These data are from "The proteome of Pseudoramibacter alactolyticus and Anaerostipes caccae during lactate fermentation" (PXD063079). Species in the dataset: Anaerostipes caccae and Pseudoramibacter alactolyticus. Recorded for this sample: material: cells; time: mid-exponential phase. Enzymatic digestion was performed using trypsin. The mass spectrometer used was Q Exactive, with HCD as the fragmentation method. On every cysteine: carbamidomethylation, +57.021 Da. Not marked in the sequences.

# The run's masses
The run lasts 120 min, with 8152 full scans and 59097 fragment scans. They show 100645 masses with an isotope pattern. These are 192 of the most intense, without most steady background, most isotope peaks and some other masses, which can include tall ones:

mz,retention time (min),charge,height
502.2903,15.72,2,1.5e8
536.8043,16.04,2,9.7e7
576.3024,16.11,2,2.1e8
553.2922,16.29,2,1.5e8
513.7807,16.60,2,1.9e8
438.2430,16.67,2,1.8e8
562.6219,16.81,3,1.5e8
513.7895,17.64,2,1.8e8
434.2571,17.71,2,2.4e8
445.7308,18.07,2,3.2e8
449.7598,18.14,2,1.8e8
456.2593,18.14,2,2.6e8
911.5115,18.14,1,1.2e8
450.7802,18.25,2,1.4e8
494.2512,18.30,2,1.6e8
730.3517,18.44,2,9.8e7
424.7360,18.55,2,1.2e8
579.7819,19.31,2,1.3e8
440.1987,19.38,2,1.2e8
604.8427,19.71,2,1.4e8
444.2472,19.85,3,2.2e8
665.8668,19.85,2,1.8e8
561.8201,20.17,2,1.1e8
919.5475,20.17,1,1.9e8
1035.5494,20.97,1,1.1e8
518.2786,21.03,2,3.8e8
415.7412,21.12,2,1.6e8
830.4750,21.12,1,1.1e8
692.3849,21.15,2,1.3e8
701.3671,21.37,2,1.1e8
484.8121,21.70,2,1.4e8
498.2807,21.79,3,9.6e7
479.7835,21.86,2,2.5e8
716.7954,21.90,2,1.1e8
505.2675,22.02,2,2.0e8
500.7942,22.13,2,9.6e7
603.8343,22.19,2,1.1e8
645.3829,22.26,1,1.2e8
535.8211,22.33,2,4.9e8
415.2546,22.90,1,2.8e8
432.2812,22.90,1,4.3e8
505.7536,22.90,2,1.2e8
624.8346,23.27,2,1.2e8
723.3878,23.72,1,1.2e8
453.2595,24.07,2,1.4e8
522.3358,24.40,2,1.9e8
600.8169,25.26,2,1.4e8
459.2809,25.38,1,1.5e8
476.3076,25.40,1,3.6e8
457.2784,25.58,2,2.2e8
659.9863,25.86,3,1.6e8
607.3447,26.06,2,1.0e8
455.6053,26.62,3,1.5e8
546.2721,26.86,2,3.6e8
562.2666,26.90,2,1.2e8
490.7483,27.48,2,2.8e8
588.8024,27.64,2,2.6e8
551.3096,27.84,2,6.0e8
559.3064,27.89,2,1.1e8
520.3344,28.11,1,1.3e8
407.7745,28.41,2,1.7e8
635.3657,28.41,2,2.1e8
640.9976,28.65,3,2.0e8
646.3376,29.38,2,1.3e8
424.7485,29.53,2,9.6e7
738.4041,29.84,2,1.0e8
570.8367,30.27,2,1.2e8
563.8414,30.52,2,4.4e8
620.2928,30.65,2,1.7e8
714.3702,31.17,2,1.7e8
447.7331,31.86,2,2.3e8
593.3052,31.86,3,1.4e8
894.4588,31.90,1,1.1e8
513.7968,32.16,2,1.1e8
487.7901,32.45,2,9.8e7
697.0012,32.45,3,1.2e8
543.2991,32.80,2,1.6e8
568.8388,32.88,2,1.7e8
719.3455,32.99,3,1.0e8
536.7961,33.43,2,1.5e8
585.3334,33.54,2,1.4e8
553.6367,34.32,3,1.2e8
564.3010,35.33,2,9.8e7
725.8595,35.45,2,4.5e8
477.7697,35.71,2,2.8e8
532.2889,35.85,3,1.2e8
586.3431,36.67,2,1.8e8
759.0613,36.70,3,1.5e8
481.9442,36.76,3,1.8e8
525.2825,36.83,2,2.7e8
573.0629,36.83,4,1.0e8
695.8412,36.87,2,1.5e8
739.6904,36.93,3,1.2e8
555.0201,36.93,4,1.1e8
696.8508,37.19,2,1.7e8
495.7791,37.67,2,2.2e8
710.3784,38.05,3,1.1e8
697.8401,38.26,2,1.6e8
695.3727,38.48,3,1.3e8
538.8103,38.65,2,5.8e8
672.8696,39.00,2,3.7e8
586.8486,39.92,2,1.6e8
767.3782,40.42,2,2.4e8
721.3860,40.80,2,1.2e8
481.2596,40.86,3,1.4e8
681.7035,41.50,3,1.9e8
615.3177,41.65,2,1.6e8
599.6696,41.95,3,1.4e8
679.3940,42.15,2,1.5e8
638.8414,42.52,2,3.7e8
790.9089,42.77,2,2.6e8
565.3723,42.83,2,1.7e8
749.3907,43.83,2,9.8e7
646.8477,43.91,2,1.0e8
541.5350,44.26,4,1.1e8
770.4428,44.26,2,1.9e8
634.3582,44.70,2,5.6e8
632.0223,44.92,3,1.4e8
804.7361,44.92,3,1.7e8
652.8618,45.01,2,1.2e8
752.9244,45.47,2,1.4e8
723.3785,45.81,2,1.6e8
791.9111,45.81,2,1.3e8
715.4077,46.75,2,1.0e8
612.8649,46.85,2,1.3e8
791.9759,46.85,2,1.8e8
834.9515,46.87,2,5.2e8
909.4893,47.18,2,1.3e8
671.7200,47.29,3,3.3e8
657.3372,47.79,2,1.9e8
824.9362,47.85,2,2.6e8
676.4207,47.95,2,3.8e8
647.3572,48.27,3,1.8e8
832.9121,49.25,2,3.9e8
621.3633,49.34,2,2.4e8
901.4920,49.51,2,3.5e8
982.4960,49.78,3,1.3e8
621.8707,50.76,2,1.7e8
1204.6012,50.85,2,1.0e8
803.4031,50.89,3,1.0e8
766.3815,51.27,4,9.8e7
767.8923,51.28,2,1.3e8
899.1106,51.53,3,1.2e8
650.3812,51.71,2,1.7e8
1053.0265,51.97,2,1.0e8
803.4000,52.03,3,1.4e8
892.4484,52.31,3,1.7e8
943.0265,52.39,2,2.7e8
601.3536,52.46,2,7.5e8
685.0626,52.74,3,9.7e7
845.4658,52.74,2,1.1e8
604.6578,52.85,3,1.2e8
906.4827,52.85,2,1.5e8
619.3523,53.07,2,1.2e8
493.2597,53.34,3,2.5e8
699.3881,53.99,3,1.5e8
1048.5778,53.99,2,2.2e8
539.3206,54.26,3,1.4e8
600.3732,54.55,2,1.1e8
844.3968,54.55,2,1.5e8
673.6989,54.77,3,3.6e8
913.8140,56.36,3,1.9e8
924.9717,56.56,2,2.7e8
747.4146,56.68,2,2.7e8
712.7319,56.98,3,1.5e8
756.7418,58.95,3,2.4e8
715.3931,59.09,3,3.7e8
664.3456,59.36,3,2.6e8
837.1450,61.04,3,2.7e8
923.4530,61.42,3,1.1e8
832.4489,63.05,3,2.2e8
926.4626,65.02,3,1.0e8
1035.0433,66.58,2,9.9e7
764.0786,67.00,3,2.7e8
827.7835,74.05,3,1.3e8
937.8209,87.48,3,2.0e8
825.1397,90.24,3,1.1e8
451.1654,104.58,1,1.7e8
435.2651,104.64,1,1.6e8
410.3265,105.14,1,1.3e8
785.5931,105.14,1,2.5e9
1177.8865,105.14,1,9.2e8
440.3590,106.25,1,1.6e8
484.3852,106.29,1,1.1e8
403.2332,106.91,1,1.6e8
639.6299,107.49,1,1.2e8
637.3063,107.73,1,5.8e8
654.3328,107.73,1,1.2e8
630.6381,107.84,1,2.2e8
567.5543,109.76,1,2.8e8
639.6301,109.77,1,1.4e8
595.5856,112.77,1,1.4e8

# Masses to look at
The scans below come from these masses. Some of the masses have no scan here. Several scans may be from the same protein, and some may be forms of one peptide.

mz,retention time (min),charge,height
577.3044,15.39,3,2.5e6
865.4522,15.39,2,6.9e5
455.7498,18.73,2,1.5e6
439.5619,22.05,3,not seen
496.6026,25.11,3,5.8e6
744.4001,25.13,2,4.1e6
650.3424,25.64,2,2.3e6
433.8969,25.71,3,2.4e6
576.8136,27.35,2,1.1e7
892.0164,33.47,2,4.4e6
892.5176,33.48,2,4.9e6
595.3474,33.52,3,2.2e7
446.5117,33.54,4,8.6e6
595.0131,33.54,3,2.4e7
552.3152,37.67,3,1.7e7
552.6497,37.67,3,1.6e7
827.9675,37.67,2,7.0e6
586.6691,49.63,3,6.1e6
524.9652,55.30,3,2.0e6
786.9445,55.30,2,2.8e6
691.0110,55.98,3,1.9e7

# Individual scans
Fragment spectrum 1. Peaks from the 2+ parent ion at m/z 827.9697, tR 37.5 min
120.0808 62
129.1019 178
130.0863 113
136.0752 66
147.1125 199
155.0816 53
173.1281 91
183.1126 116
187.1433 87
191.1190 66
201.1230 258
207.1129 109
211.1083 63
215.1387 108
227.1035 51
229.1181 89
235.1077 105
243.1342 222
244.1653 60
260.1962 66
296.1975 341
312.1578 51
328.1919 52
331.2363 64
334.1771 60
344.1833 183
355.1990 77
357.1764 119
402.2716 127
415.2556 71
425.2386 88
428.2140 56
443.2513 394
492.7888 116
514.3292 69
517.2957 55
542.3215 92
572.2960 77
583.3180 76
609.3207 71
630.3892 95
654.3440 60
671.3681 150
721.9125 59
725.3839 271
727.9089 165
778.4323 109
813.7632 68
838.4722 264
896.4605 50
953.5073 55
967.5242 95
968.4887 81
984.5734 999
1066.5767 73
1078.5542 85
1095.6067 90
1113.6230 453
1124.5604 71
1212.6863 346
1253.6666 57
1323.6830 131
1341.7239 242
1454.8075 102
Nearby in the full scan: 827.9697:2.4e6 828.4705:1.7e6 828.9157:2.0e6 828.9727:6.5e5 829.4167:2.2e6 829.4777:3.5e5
ID: VTIEVEPEKLDAAIK - 99%
Annotated peaks: 984.5734: y9, 1113.6230: y10, 443.2513: b4, 1212.6863: y11, 296.1975: b3-H2O, 201.1230: b2, 1341.7239: y12, 243.1342: int(IE), 147.1125: y1, 344.1833: int(TIE), 129.1019: y1-H2O, 727.9089: y13^2, 671.3681: b6, 402.2716: y4, 183.1126: b2-H2O, 492.7888: y9^2, 130.0863: y1-NH3, 778.4323: y14^2, 215.1387: int(TI), 1454.8075: y13, 630.3892: y6, 542.3215: b5, 173.1281: a2, 1095.6067: y10-H2O, 229.1181: int(EV), 425.2386: b4-H2O, 187.1433: int(TI-CO), 355.1990: int(PEK), 415.2556: a4, 260.1962: y2, 331.2363: y3, 211.1083: int(EV-H2O), 654.3440: b12-NH3^2, 1253.6666: b11, 517.2957: y5, 227.1035: int(EP)

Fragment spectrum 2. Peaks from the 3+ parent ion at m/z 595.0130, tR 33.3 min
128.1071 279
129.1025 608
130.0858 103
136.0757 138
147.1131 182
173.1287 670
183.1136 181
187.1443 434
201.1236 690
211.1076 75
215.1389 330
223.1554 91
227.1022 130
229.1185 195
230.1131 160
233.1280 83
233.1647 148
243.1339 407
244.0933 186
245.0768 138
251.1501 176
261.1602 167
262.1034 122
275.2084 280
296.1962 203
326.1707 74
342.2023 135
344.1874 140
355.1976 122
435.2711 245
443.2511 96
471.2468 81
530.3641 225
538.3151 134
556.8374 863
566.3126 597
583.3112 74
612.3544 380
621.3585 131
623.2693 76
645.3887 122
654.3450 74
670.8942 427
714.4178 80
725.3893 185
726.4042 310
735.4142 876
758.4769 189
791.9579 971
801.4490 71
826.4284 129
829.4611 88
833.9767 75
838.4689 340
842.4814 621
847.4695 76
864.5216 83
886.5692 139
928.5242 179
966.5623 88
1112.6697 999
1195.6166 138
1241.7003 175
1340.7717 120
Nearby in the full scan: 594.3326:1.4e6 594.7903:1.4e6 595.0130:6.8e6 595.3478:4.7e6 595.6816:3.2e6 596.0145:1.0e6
Compared with scan 1, this peptide measures about 128.09 Da heavier. The peaks in common include scan 1's b2, b4 and y1. Moved by the same mass, divided by the ion's charge: scan 1's y4 to 530.3641 (y5 here), y5 to 645.3887 (y6 here), y6 to 758.4769 (y7 here), y9 to 1112.6697 (y10 here), y9^2 to 556.8374 (y10^2 here).
ID: VTIEVEPEKLDAAIKK - 99%
Annotated peaks: 1112.6697: y10, 791.9579: y14^2, 735.4142: y13^2, 556.8374: y10^2, 201.1236: b2, 173.1287: a2, 842.4814: y15^2, 129.1025: y1-H2O, 187.1443: int(TI-CO), 670.8942: y12^2, 243.1339: int(IE), 612.3544: y11-H2O^2, 215.1389: int(TI), 726.4042: y13-H2O^2, 275.2084: y2, 435.2711: y8-NH3^2, 530.3641: y5, 296.1962: b3-H2O, 229.1185: int(EV), 758.4769: y7, 147.1131: y1, 183.1136: b2-H2O, 1241.7003: y11, 886.5692: y8, 342.2023: int(IEV), 621.3585: y11^2, 227.1022: int(EP), 355.1976: int(PEK), 645.3887: y6, 1340.7717: y12, 130.0858: y1-NH3, 443.2511: b4, 471.2468: int(IEVE), 211.1076: int(EV-H2O), 833.9767: y15-NH3^2, 326.1707: int(VEP), 654.3450: b12-NH3^2, 583.3112: int(PEKLD)

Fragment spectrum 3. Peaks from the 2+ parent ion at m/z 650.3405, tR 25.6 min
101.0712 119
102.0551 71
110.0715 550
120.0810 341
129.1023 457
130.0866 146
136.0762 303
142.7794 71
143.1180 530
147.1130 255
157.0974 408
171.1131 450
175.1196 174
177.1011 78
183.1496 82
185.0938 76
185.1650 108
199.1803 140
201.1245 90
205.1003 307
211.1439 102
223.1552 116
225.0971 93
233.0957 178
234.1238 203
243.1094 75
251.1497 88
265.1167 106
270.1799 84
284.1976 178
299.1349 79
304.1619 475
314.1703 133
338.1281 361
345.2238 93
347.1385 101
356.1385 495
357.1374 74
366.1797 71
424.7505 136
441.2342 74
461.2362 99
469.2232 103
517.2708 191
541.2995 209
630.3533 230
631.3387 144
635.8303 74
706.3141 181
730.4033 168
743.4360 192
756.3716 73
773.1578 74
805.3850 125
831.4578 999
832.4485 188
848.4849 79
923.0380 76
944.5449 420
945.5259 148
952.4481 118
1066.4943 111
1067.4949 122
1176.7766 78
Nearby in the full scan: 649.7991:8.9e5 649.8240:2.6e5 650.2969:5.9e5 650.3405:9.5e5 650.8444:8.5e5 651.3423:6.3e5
ID: MSHITVVLDER - 99%
Annotated peaks: 831.4578: y7, 110.0715: imm. H, 356.1385: b3, 304.1619: y2, 944.5449: y8, 338.1281: b3-H2O, 541.2995: y9^2, 175.1196: y1, 730.4033: y6, 631.3387: y5, 469.2232: b4, 102.0551: imm. E

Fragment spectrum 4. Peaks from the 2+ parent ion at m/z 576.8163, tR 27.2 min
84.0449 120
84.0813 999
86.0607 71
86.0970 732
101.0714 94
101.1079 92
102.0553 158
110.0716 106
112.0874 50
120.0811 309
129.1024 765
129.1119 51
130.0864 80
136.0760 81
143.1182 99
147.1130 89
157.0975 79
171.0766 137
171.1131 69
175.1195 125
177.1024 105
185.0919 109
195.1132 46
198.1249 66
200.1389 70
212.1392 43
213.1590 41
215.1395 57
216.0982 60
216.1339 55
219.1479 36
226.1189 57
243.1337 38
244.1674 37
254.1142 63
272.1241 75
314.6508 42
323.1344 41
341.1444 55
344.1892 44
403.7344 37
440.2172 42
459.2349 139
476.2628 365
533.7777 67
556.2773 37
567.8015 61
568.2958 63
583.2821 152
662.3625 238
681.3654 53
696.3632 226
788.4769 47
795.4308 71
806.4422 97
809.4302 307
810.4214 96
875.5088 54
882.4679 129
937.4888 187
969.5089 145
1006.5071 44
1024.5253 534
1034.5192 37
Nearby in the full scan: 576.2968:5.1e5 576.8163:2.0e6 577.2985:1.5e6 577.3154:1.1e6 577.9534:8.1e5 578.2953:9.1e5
ID: KSQFSVPGFR - 90%
Annotated peaks: 84.0813: imm. K-NH3, 1024.5253: y9, 476.2628: y4, 120.0811: imm. F, 809.4302: y7, 662.3625: y6, 937.4888: y8, 459.2349: y4-NH3, 175.1195: y1, 84.0449: imm. Q-NH3, 101.0714: imm. Q, 101.1079: a1, 198.1249: b2-H2O, 568.2958: p-NH3^2, 567.8015: p-H2O^2, 216.1339: b2, 129.1119: imm. R, 112.0874: imm. R-NH3, 1006.5071: y9-H2O, 344.1892: b3

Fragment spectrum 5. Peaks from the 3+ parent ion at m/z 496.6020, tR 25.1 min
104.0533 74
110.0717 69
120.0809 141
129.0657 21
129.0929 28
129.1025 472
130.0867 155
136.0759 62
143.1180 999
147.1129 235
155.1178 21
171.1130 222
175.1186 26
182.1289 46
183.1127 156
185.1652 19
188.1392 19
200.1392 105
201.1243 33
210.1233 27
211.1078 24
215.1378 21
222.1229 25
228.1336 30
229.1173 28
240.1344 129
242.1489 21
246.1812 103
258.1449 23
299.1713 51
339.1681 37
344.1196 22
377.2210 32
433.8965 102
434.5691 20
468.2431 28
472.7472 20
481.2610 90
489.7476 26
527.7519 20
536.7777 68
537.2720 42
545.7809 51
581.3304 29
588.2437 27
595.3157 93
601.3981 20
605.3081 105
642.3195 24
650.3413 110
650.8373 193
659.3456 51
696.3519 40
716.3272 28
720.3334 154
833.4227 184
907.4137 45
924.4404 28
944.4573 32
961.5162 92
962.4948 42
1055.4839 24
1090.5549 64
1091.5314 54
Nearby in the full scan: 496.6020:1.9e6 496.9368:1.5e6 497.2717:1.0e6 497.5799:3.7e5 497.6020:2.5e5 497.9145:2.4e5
ID: GLQVEKLDNNMVK - 99%
Annotated peaks: 143.1180: a2, 129.1025: y1-H2O, 147.1129: y1, 171.1130: b2, 650.8373: y11-NH3^2, 833.4227: y7, 130.0867: y1-NH3, 720.3334: y6, 240.1344: int(EK-H2O), 650.3413: y11-H2O^2, 200.1392: int(QV-CO), 605.3081: y5, 246.1812: y2, 595.3157: y10^2, 961.5162: y8, 481.2610: y8^2, 104.0533: imm. M, 536.7777: y9-H2O^2, 1090.5549: y9, 545.7809: y9^2, 659.3456: y11^2, 299.1713: b3, 537.2720: y9-NH3^2, 201.1243: int(VE-CO), 377.2210: y3, 228.1336: int(QV), 229.1173: int(VE), 211.1078: int(VE-H2O), 258.1449: int(EK), 344.1196: int(DNN), 242.1489: int(LQ), 472.7472: y8-NH3^2

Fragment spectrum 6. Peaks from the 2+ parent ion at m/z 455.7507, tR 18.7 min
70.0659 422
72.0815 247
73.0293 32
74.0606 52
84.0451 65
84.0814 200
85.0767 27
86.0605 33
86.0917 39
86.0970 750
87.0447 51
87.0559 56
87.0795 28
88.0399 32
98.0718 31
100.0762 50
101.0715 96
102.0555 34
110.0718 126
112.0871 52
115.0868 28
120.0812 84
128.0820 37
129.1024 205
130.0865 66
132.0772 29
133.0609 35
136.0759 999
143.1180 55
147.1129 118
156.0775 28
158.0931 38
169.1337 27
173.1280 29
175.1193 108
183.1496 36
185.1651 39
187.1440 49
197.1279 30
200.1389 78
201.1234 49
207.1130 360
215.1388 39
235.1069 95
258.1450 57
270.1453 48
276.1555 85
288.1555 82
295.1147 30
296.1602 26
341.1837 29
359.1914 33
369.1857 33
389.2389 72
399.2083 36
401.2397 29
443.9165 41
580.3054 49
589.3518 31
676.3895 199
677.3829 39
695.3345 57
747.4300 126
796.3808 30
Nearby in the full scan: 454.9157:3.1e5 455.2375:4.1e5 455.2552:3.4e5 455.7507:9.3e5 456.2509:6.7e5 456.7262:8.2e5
ID: YASSLIEK - 99%
Annotated peaks: 136.0759: imm. Y, 86.0970: imm. L/I, 207.1130: a2, 129.1024: y1-H2O, 84.0814: imm. K-NH3, 676.3895: y6, 747.4300: y7, 147.1129: y1, 235.1069: b2, 276.1555: y2, 288.1555: int(SSL), 389.2389: y3, 130.0865: y1-NH3, 84.0451: imm. E-H2O, 258.1450: y2-H2O, 201.1234: int(SL), 270.1453: int(SSL-H2O), 102.0555: imm. E, 359.1914: int(ASSL), 589.3518: y5, 401.2397: int(SSLI), 173.1280: int(SL-CO)

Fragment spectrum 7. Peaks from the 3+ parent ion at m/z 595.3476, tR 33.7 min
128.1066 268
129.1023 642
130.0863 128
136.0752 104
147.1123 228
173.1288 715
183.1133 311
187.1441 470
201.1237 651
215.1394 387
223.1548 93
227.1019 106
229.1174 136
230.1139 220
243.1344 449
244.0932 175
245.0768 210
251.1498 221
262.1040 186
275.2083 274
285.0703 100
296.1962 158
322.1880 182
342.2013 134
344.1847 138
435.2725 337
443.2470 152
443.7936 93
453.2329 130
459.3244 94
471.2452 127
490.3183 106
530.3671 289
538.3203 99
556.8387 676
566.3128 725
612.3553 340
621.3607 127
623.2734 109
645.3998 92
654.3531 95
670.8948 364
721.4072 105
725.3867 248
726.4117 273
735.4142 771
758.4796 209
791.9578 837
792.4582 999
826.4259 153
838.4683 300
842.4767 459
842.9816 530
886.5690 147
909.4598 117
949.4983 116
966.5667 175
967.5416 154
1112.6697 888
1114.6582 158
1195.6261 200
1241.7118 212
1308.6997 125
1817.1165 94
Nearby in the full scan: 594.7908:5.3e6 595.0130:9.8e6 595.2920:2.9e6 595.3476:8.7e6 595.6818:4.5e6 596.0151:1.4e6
ID: VTIEVEPEKLDAAIKK via the M+1 peak - 99%
Annotated peaks: 792.4582: y14^2+i, 1112.6697: y10, 791.9578: y14^2, 735.4142: y13^2, 173.1288: a2, 556.8387: y10^2, 201.1237: b2, 129.1023: y1-H2O, 842.9816: y15^2+i, 187.1441: int(TI-CO), 842.4767: y15^2, 243.1344: int(IE), 215.1394: int(TI), 670.8948: y12^2, 612.3553: y11-H2O^2, 435.2725: y8-NH3^2, 183.1133: b2-H2O, 530.3671: y5, 275.2083: y2, 726.4117: y13-H2O^2, 147.1123: y1, 1241.7118: y11, 758.4796: y7, 296.1962: b3-H2O, 443.2470: b4, 886.5690: y8, 344.1847: int(TIE), 229.1174: int(EV), 342.2013: int(IEV), 130.0863: y1-NH3, 471.2452: int(IEVE), 621.3607: y11^2, 227.1019: int(EP), 443.7936: y8^2, 645.3998: y6

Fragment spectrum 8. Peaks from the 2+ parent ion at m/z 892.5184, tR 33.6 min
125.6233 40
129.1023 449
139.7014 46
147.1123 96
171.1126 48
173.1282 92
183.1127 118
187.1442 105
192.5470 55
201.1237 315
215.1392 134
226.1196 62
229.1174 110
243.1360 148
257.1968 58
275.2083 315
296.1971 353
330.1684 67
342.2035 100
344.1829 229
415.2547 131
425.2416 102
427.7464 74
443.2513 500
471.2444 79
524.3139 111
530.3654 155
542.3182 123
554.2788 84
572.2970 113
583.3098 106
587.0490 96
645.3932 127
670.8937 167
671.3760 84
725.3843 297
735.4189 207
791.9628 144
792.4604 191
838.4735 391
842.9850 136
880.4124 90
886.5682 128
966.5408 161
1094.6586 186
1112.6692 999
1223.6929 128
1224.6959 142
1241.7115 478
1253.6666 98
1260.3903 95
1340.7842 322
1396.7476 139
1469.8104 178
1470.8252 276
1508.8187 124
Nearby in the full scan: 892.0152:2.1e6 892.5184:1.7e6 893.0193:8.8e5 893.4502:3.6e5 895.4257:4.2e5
ID: VTIEVEPEKLDAAIKK via the M+1 peak - 99%
Annotated peaks: 1112.6692: y10, 443.2513: b4, 1241.7115: y11, 129.1023: y1-H2O, 296.1971: b3-H2O, 1340.7842: y12, 201.1237: b2, 275.2083: y2, 1470.8252: y13+i, 344.1829: int(TIE), 735.4189: y13^2, 792.4604: y14^2+i, 1094.6586: y10-H2O, 1469.8104: y13, 670.8937: y12^2, 530.3654: y5, 243.1360: int(IE), 791.9628: y14^2, 1224.6959: y11-NH3, 215.1392: int(TI), 415.2547: a4, 886.5682: y8, 1223.6929: y11-H2O, 645.3932: y6, 1508.8187: b14, 542.3182: b5, 183.1127: b2-H2O, 524.3139: b5-H2O, 229.1174: int(EV), 583.3098: int(PEKLD), 187.1442: int(TI-CO), 425.2416: b4-H2O, 342.2035: int(IEV), 1253.6666: b11, 147.1123: y1, 173.1282: a2, 471.2444: int(IEVE), 257.1968: y2-H2O

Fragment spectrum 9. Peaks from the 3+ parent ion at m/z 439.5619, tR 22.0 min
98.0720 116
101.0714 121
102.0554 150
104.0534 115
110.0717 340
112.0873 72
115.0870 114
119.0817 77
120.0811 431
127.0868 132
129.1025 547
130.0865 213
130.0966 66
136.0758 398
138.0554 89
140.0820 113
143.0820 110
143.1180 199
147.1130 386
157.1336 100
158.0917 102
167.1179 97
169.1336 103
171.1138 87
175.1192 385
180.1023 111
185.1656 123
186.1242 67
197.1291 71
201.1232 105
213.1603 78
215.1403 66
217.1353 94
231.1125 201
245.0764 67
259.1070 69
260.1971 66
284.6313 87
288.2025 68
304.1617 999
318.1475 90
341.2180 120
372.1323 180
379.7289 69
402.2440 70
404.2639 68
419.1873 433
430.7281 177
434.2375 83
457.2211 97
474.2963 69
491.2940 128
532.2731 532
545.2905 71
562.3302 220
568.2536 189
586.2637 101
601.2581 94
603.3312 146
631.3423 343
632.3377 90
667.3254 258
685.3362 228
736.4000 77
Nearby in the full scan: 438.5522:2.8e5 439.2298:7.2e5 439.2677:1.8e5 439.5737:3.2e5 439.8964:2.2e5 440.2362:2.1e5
ID: M(ox)SHITVVLDER via the M+1 peak - 75%; or MSH(ox)ITVVLDER via the M+1 peak - 25%
Annotated peaks (top candidate): 304.1617: y2, 532.2731: y4, 419.1873: y3, 175.1192: y1, 631.3423: y5, 110.0717: imm. H, 667.3254: b6-H2O, 685.3362: b6, 568.2536: b5-H2O, 372.1323: b3, 102.0554: imm. E, 104.0534: imm. M, 158.0917: y1-NH3, 586.2637: b5, 284.6313: b5-H2O^2, 112.0873: imm. R-NH3

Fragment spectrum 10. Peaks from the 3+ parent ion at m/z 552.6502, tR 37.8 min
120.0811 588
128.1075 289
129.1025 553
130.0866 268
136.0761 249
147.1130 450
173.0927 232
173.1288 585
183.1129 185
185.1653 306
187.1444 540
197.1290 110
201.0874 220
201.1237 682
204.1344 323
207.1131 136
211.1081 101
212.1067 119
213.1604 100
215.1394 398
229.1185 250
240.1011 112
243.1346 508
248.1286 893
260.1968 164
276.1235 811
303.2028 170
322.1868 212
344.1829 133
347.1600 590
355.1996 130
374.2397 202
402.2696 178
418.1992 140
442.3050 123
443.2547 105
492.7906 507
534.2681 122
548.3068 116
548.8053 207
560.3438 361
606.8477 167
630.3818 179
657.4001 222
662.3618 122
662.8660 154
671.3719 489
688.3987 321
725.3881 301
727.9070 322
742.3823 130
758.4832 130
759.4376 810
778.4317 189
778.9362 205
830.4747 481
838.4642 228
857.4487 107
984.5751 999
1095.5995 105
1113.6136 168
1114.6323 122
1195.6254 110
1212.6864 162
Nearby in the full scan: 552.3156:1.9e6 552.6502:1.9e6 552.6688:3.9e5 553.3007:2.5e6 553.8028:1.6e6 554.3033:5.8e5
ID: VTIEVEPEKLDAAIK via the M+1 peak - 99%
Annotated peaks: 984.5751: y9, 201.1237: b2, 173.1288: a2, 129.1025: y1-H2O, 492.7906: y9^2, 671.3719: b6, 147.1130: y1, 727.9070: y13^2, 130.0866: y1-NH3, 548.8053: y10-NH3^2, 778.9362: y14^2+i, 778.4317: y14^2, 183.1129: b2-H2O, 630.3818: y6, 402.2696: y4, 1113.6136: y10, 606.8477: y11^2, 260.1968: y2, 1212.6864: y11, 662.8660: y12-H2O^2+i, 344.1829: int(TIE), 355.1996: int(PEK), 758.4832: y7, 662.3618: y12-H2O^2, 548.3068: y10-H2O^2, 443.2547: b4, 1095.5995: y10-H2O

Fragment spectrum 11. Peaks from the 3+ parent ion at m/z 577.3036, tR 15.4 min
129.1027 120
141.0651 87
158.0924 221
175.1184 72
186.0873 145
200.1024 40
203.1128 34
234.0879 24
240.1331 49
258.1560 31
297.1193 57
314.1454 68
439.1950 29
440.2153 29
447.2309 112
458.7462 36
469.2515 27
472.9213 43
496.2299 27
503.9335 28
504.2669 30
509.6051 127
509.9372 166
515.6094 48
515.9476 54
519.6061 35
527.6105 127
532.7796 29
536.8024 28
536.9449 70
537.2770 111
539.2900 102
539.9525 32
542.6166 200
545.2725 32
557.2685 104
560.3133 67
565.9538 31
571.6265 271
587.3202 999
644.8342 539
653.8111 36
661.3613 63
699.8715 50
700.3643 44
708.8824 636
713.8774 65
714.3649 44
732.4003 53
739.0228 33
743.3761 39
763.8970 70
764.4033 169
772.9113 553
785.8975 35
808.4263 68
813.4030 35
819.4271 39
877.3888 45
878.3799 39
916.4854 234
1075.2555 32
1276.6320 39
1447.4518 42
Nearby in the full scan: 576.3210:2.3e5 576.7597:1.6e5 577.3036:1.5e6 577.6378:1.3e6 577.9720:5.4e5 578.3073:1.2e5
ID: NAQKDTRPSATLSNAR - 99%
Annotated peaks: 587.3202: y11^2, 708.8824: y13^2, 772.9113: y14^2, 644.8342: y12^2, 571.6265: p-NH3^3, 916.4854: y9, 158.0924: a2, 764.4033: y14-NH3^2, 186.0873: b2, 447.2309: y4, 557.2685: b5, 539.2900: y15^3, 175.1184: y1, 314.1454: b3, 808.4263: y15^2, 560.3133: y5, 661.3613: y6, 297.1193: b3-NH3, 515.9476: y14^3+i, 732.4003: y7, 699.8715: y13-H2O^2, 515.6094: y14^3, 700.3643: y13-NH3^2, 472.9213: y13^3, 200.1024: int(AQ), 819.4271: y8, 458.7462: y9^2, 258.1560: int(TR)

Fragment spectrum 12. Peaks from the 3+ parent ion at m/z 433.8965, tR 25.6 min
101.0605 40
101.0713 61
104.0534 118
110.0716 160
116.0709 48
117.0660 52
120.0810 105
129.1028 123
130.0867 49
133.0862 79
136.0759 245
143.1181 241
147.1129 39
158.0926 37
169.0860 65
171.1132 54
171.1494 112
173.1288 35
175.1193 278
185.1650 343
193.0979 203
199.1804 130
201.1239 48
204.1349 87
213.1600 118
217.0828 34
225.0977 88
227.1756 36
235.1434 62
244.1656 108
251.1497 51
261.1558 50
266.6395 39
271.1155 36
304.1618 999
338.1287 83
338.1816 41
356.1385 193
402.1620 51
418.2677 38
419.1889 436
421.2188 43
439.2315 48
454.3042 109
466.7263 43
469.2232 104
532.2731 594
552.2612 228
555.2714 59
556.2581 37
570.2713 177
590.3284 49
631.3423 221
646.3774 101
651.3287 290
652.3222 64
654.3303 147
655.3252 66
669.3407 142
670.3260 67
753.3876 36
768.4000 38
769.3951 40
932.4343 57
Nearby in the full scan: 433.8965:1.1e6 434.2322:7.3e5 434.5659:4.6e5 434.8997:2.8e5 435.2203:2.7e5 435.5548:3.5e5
The same neutral mass as scan 3, in a different charge state and at about the same time. The peaks in common include that scan's b3, b4, y1, y2 and y5.
ID: MSHITVVLDER - 99%
Annotated peaks: 304.1618: y2, 532.2731: y4, 419.1889: y3, 185.1650: int(VL-CO), 651.3287: b6-H2O, 175.1193: y1, 552.2612: b5-H2O, 631.3423: y5, 356.1385: b3, 570.2713: b5, 110.0716: imm. H, 669.3407: b6, 104.0534: imm. M, 213.1600: int(VL), 469.2232: b4, 225.0977: int(SH), 338.1287: b3-H2O, 251.1497: int(HI), 402.1620: y3-NH3, 201.1239: int(TV), 439.2315: int(SHIT), 338.1816: int(SHI), 266.6395: y4^2, 158.0926: y1-NH3, 173.1288: int(TV-CO)

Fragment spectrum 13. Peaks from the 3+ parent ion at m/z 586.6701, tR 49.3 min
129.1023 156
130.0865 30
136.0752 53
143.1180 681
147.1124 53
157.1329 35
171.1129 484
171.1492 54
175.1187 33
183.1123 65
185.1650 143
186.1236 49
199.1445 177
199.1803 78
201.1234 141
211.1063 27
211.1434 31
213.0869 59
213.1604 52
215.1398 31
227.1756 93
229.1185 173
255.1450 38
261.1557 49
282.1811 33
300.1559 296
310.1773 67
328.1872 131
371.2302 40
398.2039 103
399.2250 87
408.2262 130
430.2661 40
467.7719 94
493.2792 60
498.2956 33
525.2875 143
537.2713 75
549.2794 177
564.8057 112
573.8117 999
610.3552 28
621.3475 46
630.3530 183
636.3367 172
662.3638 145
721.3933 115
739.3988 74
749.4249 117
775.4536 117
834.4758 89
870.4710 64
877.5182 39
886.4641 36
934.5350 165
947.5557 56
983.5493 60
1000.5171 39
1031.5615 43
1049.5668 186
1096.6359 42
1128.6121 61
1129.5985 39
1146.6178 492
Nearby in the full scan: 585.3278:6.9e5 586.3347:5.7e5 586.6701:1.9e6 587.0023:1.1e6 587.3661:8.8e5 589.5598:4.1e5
ID: GKSVQEALGILLYNPR - 90%
Annotated peaks: 549.2794: y4, 662.3638: y5, 775.4536: y6, 870.4710: b9, 983.5493: b10, 136.0752: imm. Y, 186.1236: b2, 621.3475: y11-NH3^2, 1096.6359: b11, 255.1450: b3-H2O, 175.1187: y1

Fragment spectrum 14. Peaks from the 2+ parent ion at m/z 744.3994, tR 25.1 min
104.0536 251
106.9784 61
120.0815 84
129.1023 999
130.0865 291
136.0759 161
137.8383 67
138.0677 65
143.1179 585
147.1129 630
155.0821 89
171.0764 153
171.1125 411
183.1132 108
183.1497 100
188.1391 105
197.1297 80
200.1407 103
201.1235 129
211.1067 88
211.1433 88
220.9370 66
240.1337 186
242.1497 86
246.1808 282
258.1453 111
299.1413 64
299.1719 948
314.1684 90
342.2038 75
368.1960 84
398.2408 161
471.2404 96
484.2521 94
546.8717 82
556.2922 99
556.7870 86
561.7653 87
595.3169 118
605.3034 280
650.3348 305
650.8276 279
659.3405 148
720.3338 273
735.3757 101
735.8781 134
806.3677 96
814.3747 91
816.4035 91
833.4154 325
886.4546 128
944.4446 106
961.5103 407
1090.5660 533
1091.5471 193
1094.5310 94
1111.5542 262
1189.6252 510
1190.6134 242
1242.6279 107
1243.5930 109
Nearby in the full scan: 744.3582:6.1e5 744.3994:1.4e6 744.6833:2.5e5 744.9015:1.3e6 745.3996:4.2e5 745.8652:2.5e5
The same neutral mass as scan 5, at another charge and at about the same time. The peaks in common include that scan's y2, y5, y6, y7, y8, y9, y10^2 and y11^2.
ID: GLQVEKLDNNMVK - 99%
Annotated peaks: 129.1023: y1-H2O, 299.1719: b3, 147.1129: y1, 143.1179: a2, 1090.5660: y9, 1189.6252: y10, 171.1125: b2, 961.5103: y8, 833.4154: y7, 650.3348: y11-H2O^2, 130.0865: y1-NH3, 246.1808: y2, 605.3034: y5, 650.8276: y11-NH3^2, 720.3338: y6, 1111.5542: b10, 104.0536: imm. M, 240.1337: int(EK-H2O), 398.2408: b4, 659.3405: y11^2, 735.8781: p-NH3^2, 595.3169: y10^2, 258.1453: int(EK), 1242.6279: b11, 556.2922: b10^2, 1094.5310: b10-NH3, 816.4035: y7-NH3, 242.1497: int(LQ)

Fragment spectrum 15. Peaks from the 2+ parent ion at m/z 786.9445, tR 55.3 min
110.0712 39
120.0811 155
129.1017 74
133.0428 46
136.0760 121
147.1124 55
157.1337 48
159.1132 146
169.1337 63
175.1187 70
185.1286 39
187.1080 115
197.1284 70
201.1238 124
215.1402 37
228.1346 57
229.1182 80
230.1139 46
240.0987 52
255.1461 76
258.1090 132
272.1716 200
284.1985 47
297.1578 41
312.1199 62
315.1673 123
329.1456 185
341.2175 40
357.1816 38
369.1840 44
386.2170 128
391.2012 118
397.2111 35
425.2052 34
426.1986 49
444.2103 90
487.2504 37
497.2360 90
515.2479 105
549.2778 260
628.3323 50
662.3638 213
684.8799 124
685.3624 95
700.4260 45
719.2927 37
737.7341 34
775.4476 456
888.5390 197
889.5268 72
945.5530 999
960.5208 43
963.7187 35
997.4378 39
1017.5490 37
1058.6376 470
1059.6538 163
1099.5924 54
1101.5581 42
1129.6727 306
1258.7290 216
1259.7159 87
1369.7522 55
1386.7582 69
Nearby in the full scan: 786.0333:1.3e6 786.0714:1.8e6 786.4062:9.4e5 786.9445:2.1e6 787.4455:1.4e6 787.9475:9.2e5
Against scan 13, the neutral mass is about 185.11 Da lighter. The peaks in common include that scan's y1, y4, y5 and y6.
ID: SVQEALGILLYNPR - 99%
Annotated peaks: 945.5530: y8, 1058.6376: y9, 775.4476: y6, 1129.6727: y10, 549.2778: y4, 1258.7290: y11, 662.3638: y5, 272.1716: y2, 888.5390: y7, 329.1456: int(QEA), 159.1132: a2, 258.1090: int(QE), 386.2170: y3, 684.8799: y12-H2O^2, 315.1673: b3, 136.0760: imm. Y, 391.2012: int(LYN), 187.1080: b2, 515.2479: b5, 444.2103: b4, 497.2360: b5-H2O, 255.1461: y2-NH3, 175.1187: y1, 228.1346: int(VQ), 1369.7522: y12-NH3, 240.0987: int(QE-H2O), 628.3323: b6, 426.1986: b4-H2O, 157.1337: int(AL-CO), 284.1985: int(LGI), 230.1139: int(QE-CO), 369.1840: y3-NH3, 297.1578: b3-H2O, 185.1286: int(AL), 487.2504: a5

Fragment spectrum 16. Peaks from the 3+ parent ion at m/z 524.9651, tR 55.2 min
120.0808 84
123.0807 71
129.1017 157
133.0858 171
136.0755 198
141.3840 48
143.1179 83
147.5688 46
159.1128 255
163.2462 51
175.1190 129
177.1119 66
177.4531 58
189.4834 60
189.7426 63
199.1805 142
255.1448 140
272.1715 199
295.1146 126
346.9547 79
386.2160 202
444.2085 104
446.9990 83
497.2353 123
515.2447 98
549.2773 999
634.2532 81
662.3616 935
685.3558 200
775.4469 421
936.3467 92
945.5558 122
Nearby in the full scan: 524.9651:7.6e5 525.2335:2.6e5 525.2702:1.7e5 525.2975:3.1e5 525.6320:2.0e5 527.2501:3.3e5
Same neutral mass as scan 15, at another charge and at about the same time. The peaks in common include scan 15's b5, y1, y2, y3, y4, y5, y6 and y8.
ID: SVQEALGILLYNPR - 99%
Annotated peaks: 549.2773: y4, 662.3616: y5, 775.4469: y6, 159.1128: a2, 386.2160: y3, 685.3558: b7, 272.1715: y2, 136.0755: imm. Y, 255.1448: y2-NH3, 175.1190: y1, 497.2353: b5-H2O, 945.5558: y8, 444.2085: b4, 515.2447: b5

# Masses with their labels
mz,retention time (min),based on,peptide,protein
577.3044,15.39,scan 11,NAQKDTRPSATLSNAR,rplV
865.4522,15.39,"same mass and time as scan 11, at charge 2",NAQKDTRPSATLSNAR,rplV
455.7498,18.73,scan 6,YASSLIEK,rplV
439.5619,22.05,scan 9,M(ox)SHITVVLDER via the M+1 peak (site uncertain),rplV
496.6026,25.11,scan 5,GLQVEKLDNNMVK,tig
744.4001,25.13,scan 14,GLQVEKLDNNMVK,tig
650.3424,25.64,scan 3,MSHITVVLDER,rplV
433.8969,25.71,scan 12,MSHITVVLDER,rplV
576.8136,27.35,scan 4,KSQFSVPGFR,tig
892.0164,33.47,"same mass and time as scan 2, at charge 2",VTIEVEPEKLDAAIKK,tig
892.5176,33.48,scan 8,VTIEVEPEKLDAAIKK via the M+1 peak,tig
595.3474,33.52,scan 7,VTIEVEPEKLDAAIKK via the M+1 peak,tig
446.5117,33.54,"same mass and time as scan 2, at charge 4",VTIEVEPEKLDAAIKK,tig
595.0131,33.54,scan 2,VTIEVEPEKLDAAIKK,tig
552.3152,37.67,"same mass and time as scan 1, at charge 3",VTIEVEPEKLDAAIK,tig
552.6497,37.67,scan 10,VTIEVEPEKLDAAIK via the M+1 peak,tig
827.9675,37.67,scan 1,VTIEVEPEKLDAAIK,tig
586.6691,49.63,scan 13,GKSVQEALGILLYNPR,rplV
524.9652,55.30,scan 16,SVQEALGILLYNPR,rplV
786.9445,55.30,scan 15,SVQEALGILLYNPR,rplV
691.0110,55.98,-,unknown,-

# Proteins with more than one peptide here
- Scans 1, 2, 4, 5, 7, 8, 10 and 14: 4 peptides of Trigger factor (tig, B0MBM3, Anaerostipes caccae). These scans cover residues 2-30 and 36-45 of its 428 residues.
- Scans 3, 6, 9, 11, 12, 13, 15 and 16: 5 peptides of Large ribosomal subunit protein uL22 (rplV, B0MGU2, Anaerostipes caccae). These scans cover residues 15-30, 45-68 and 119-129 of its 129 residues.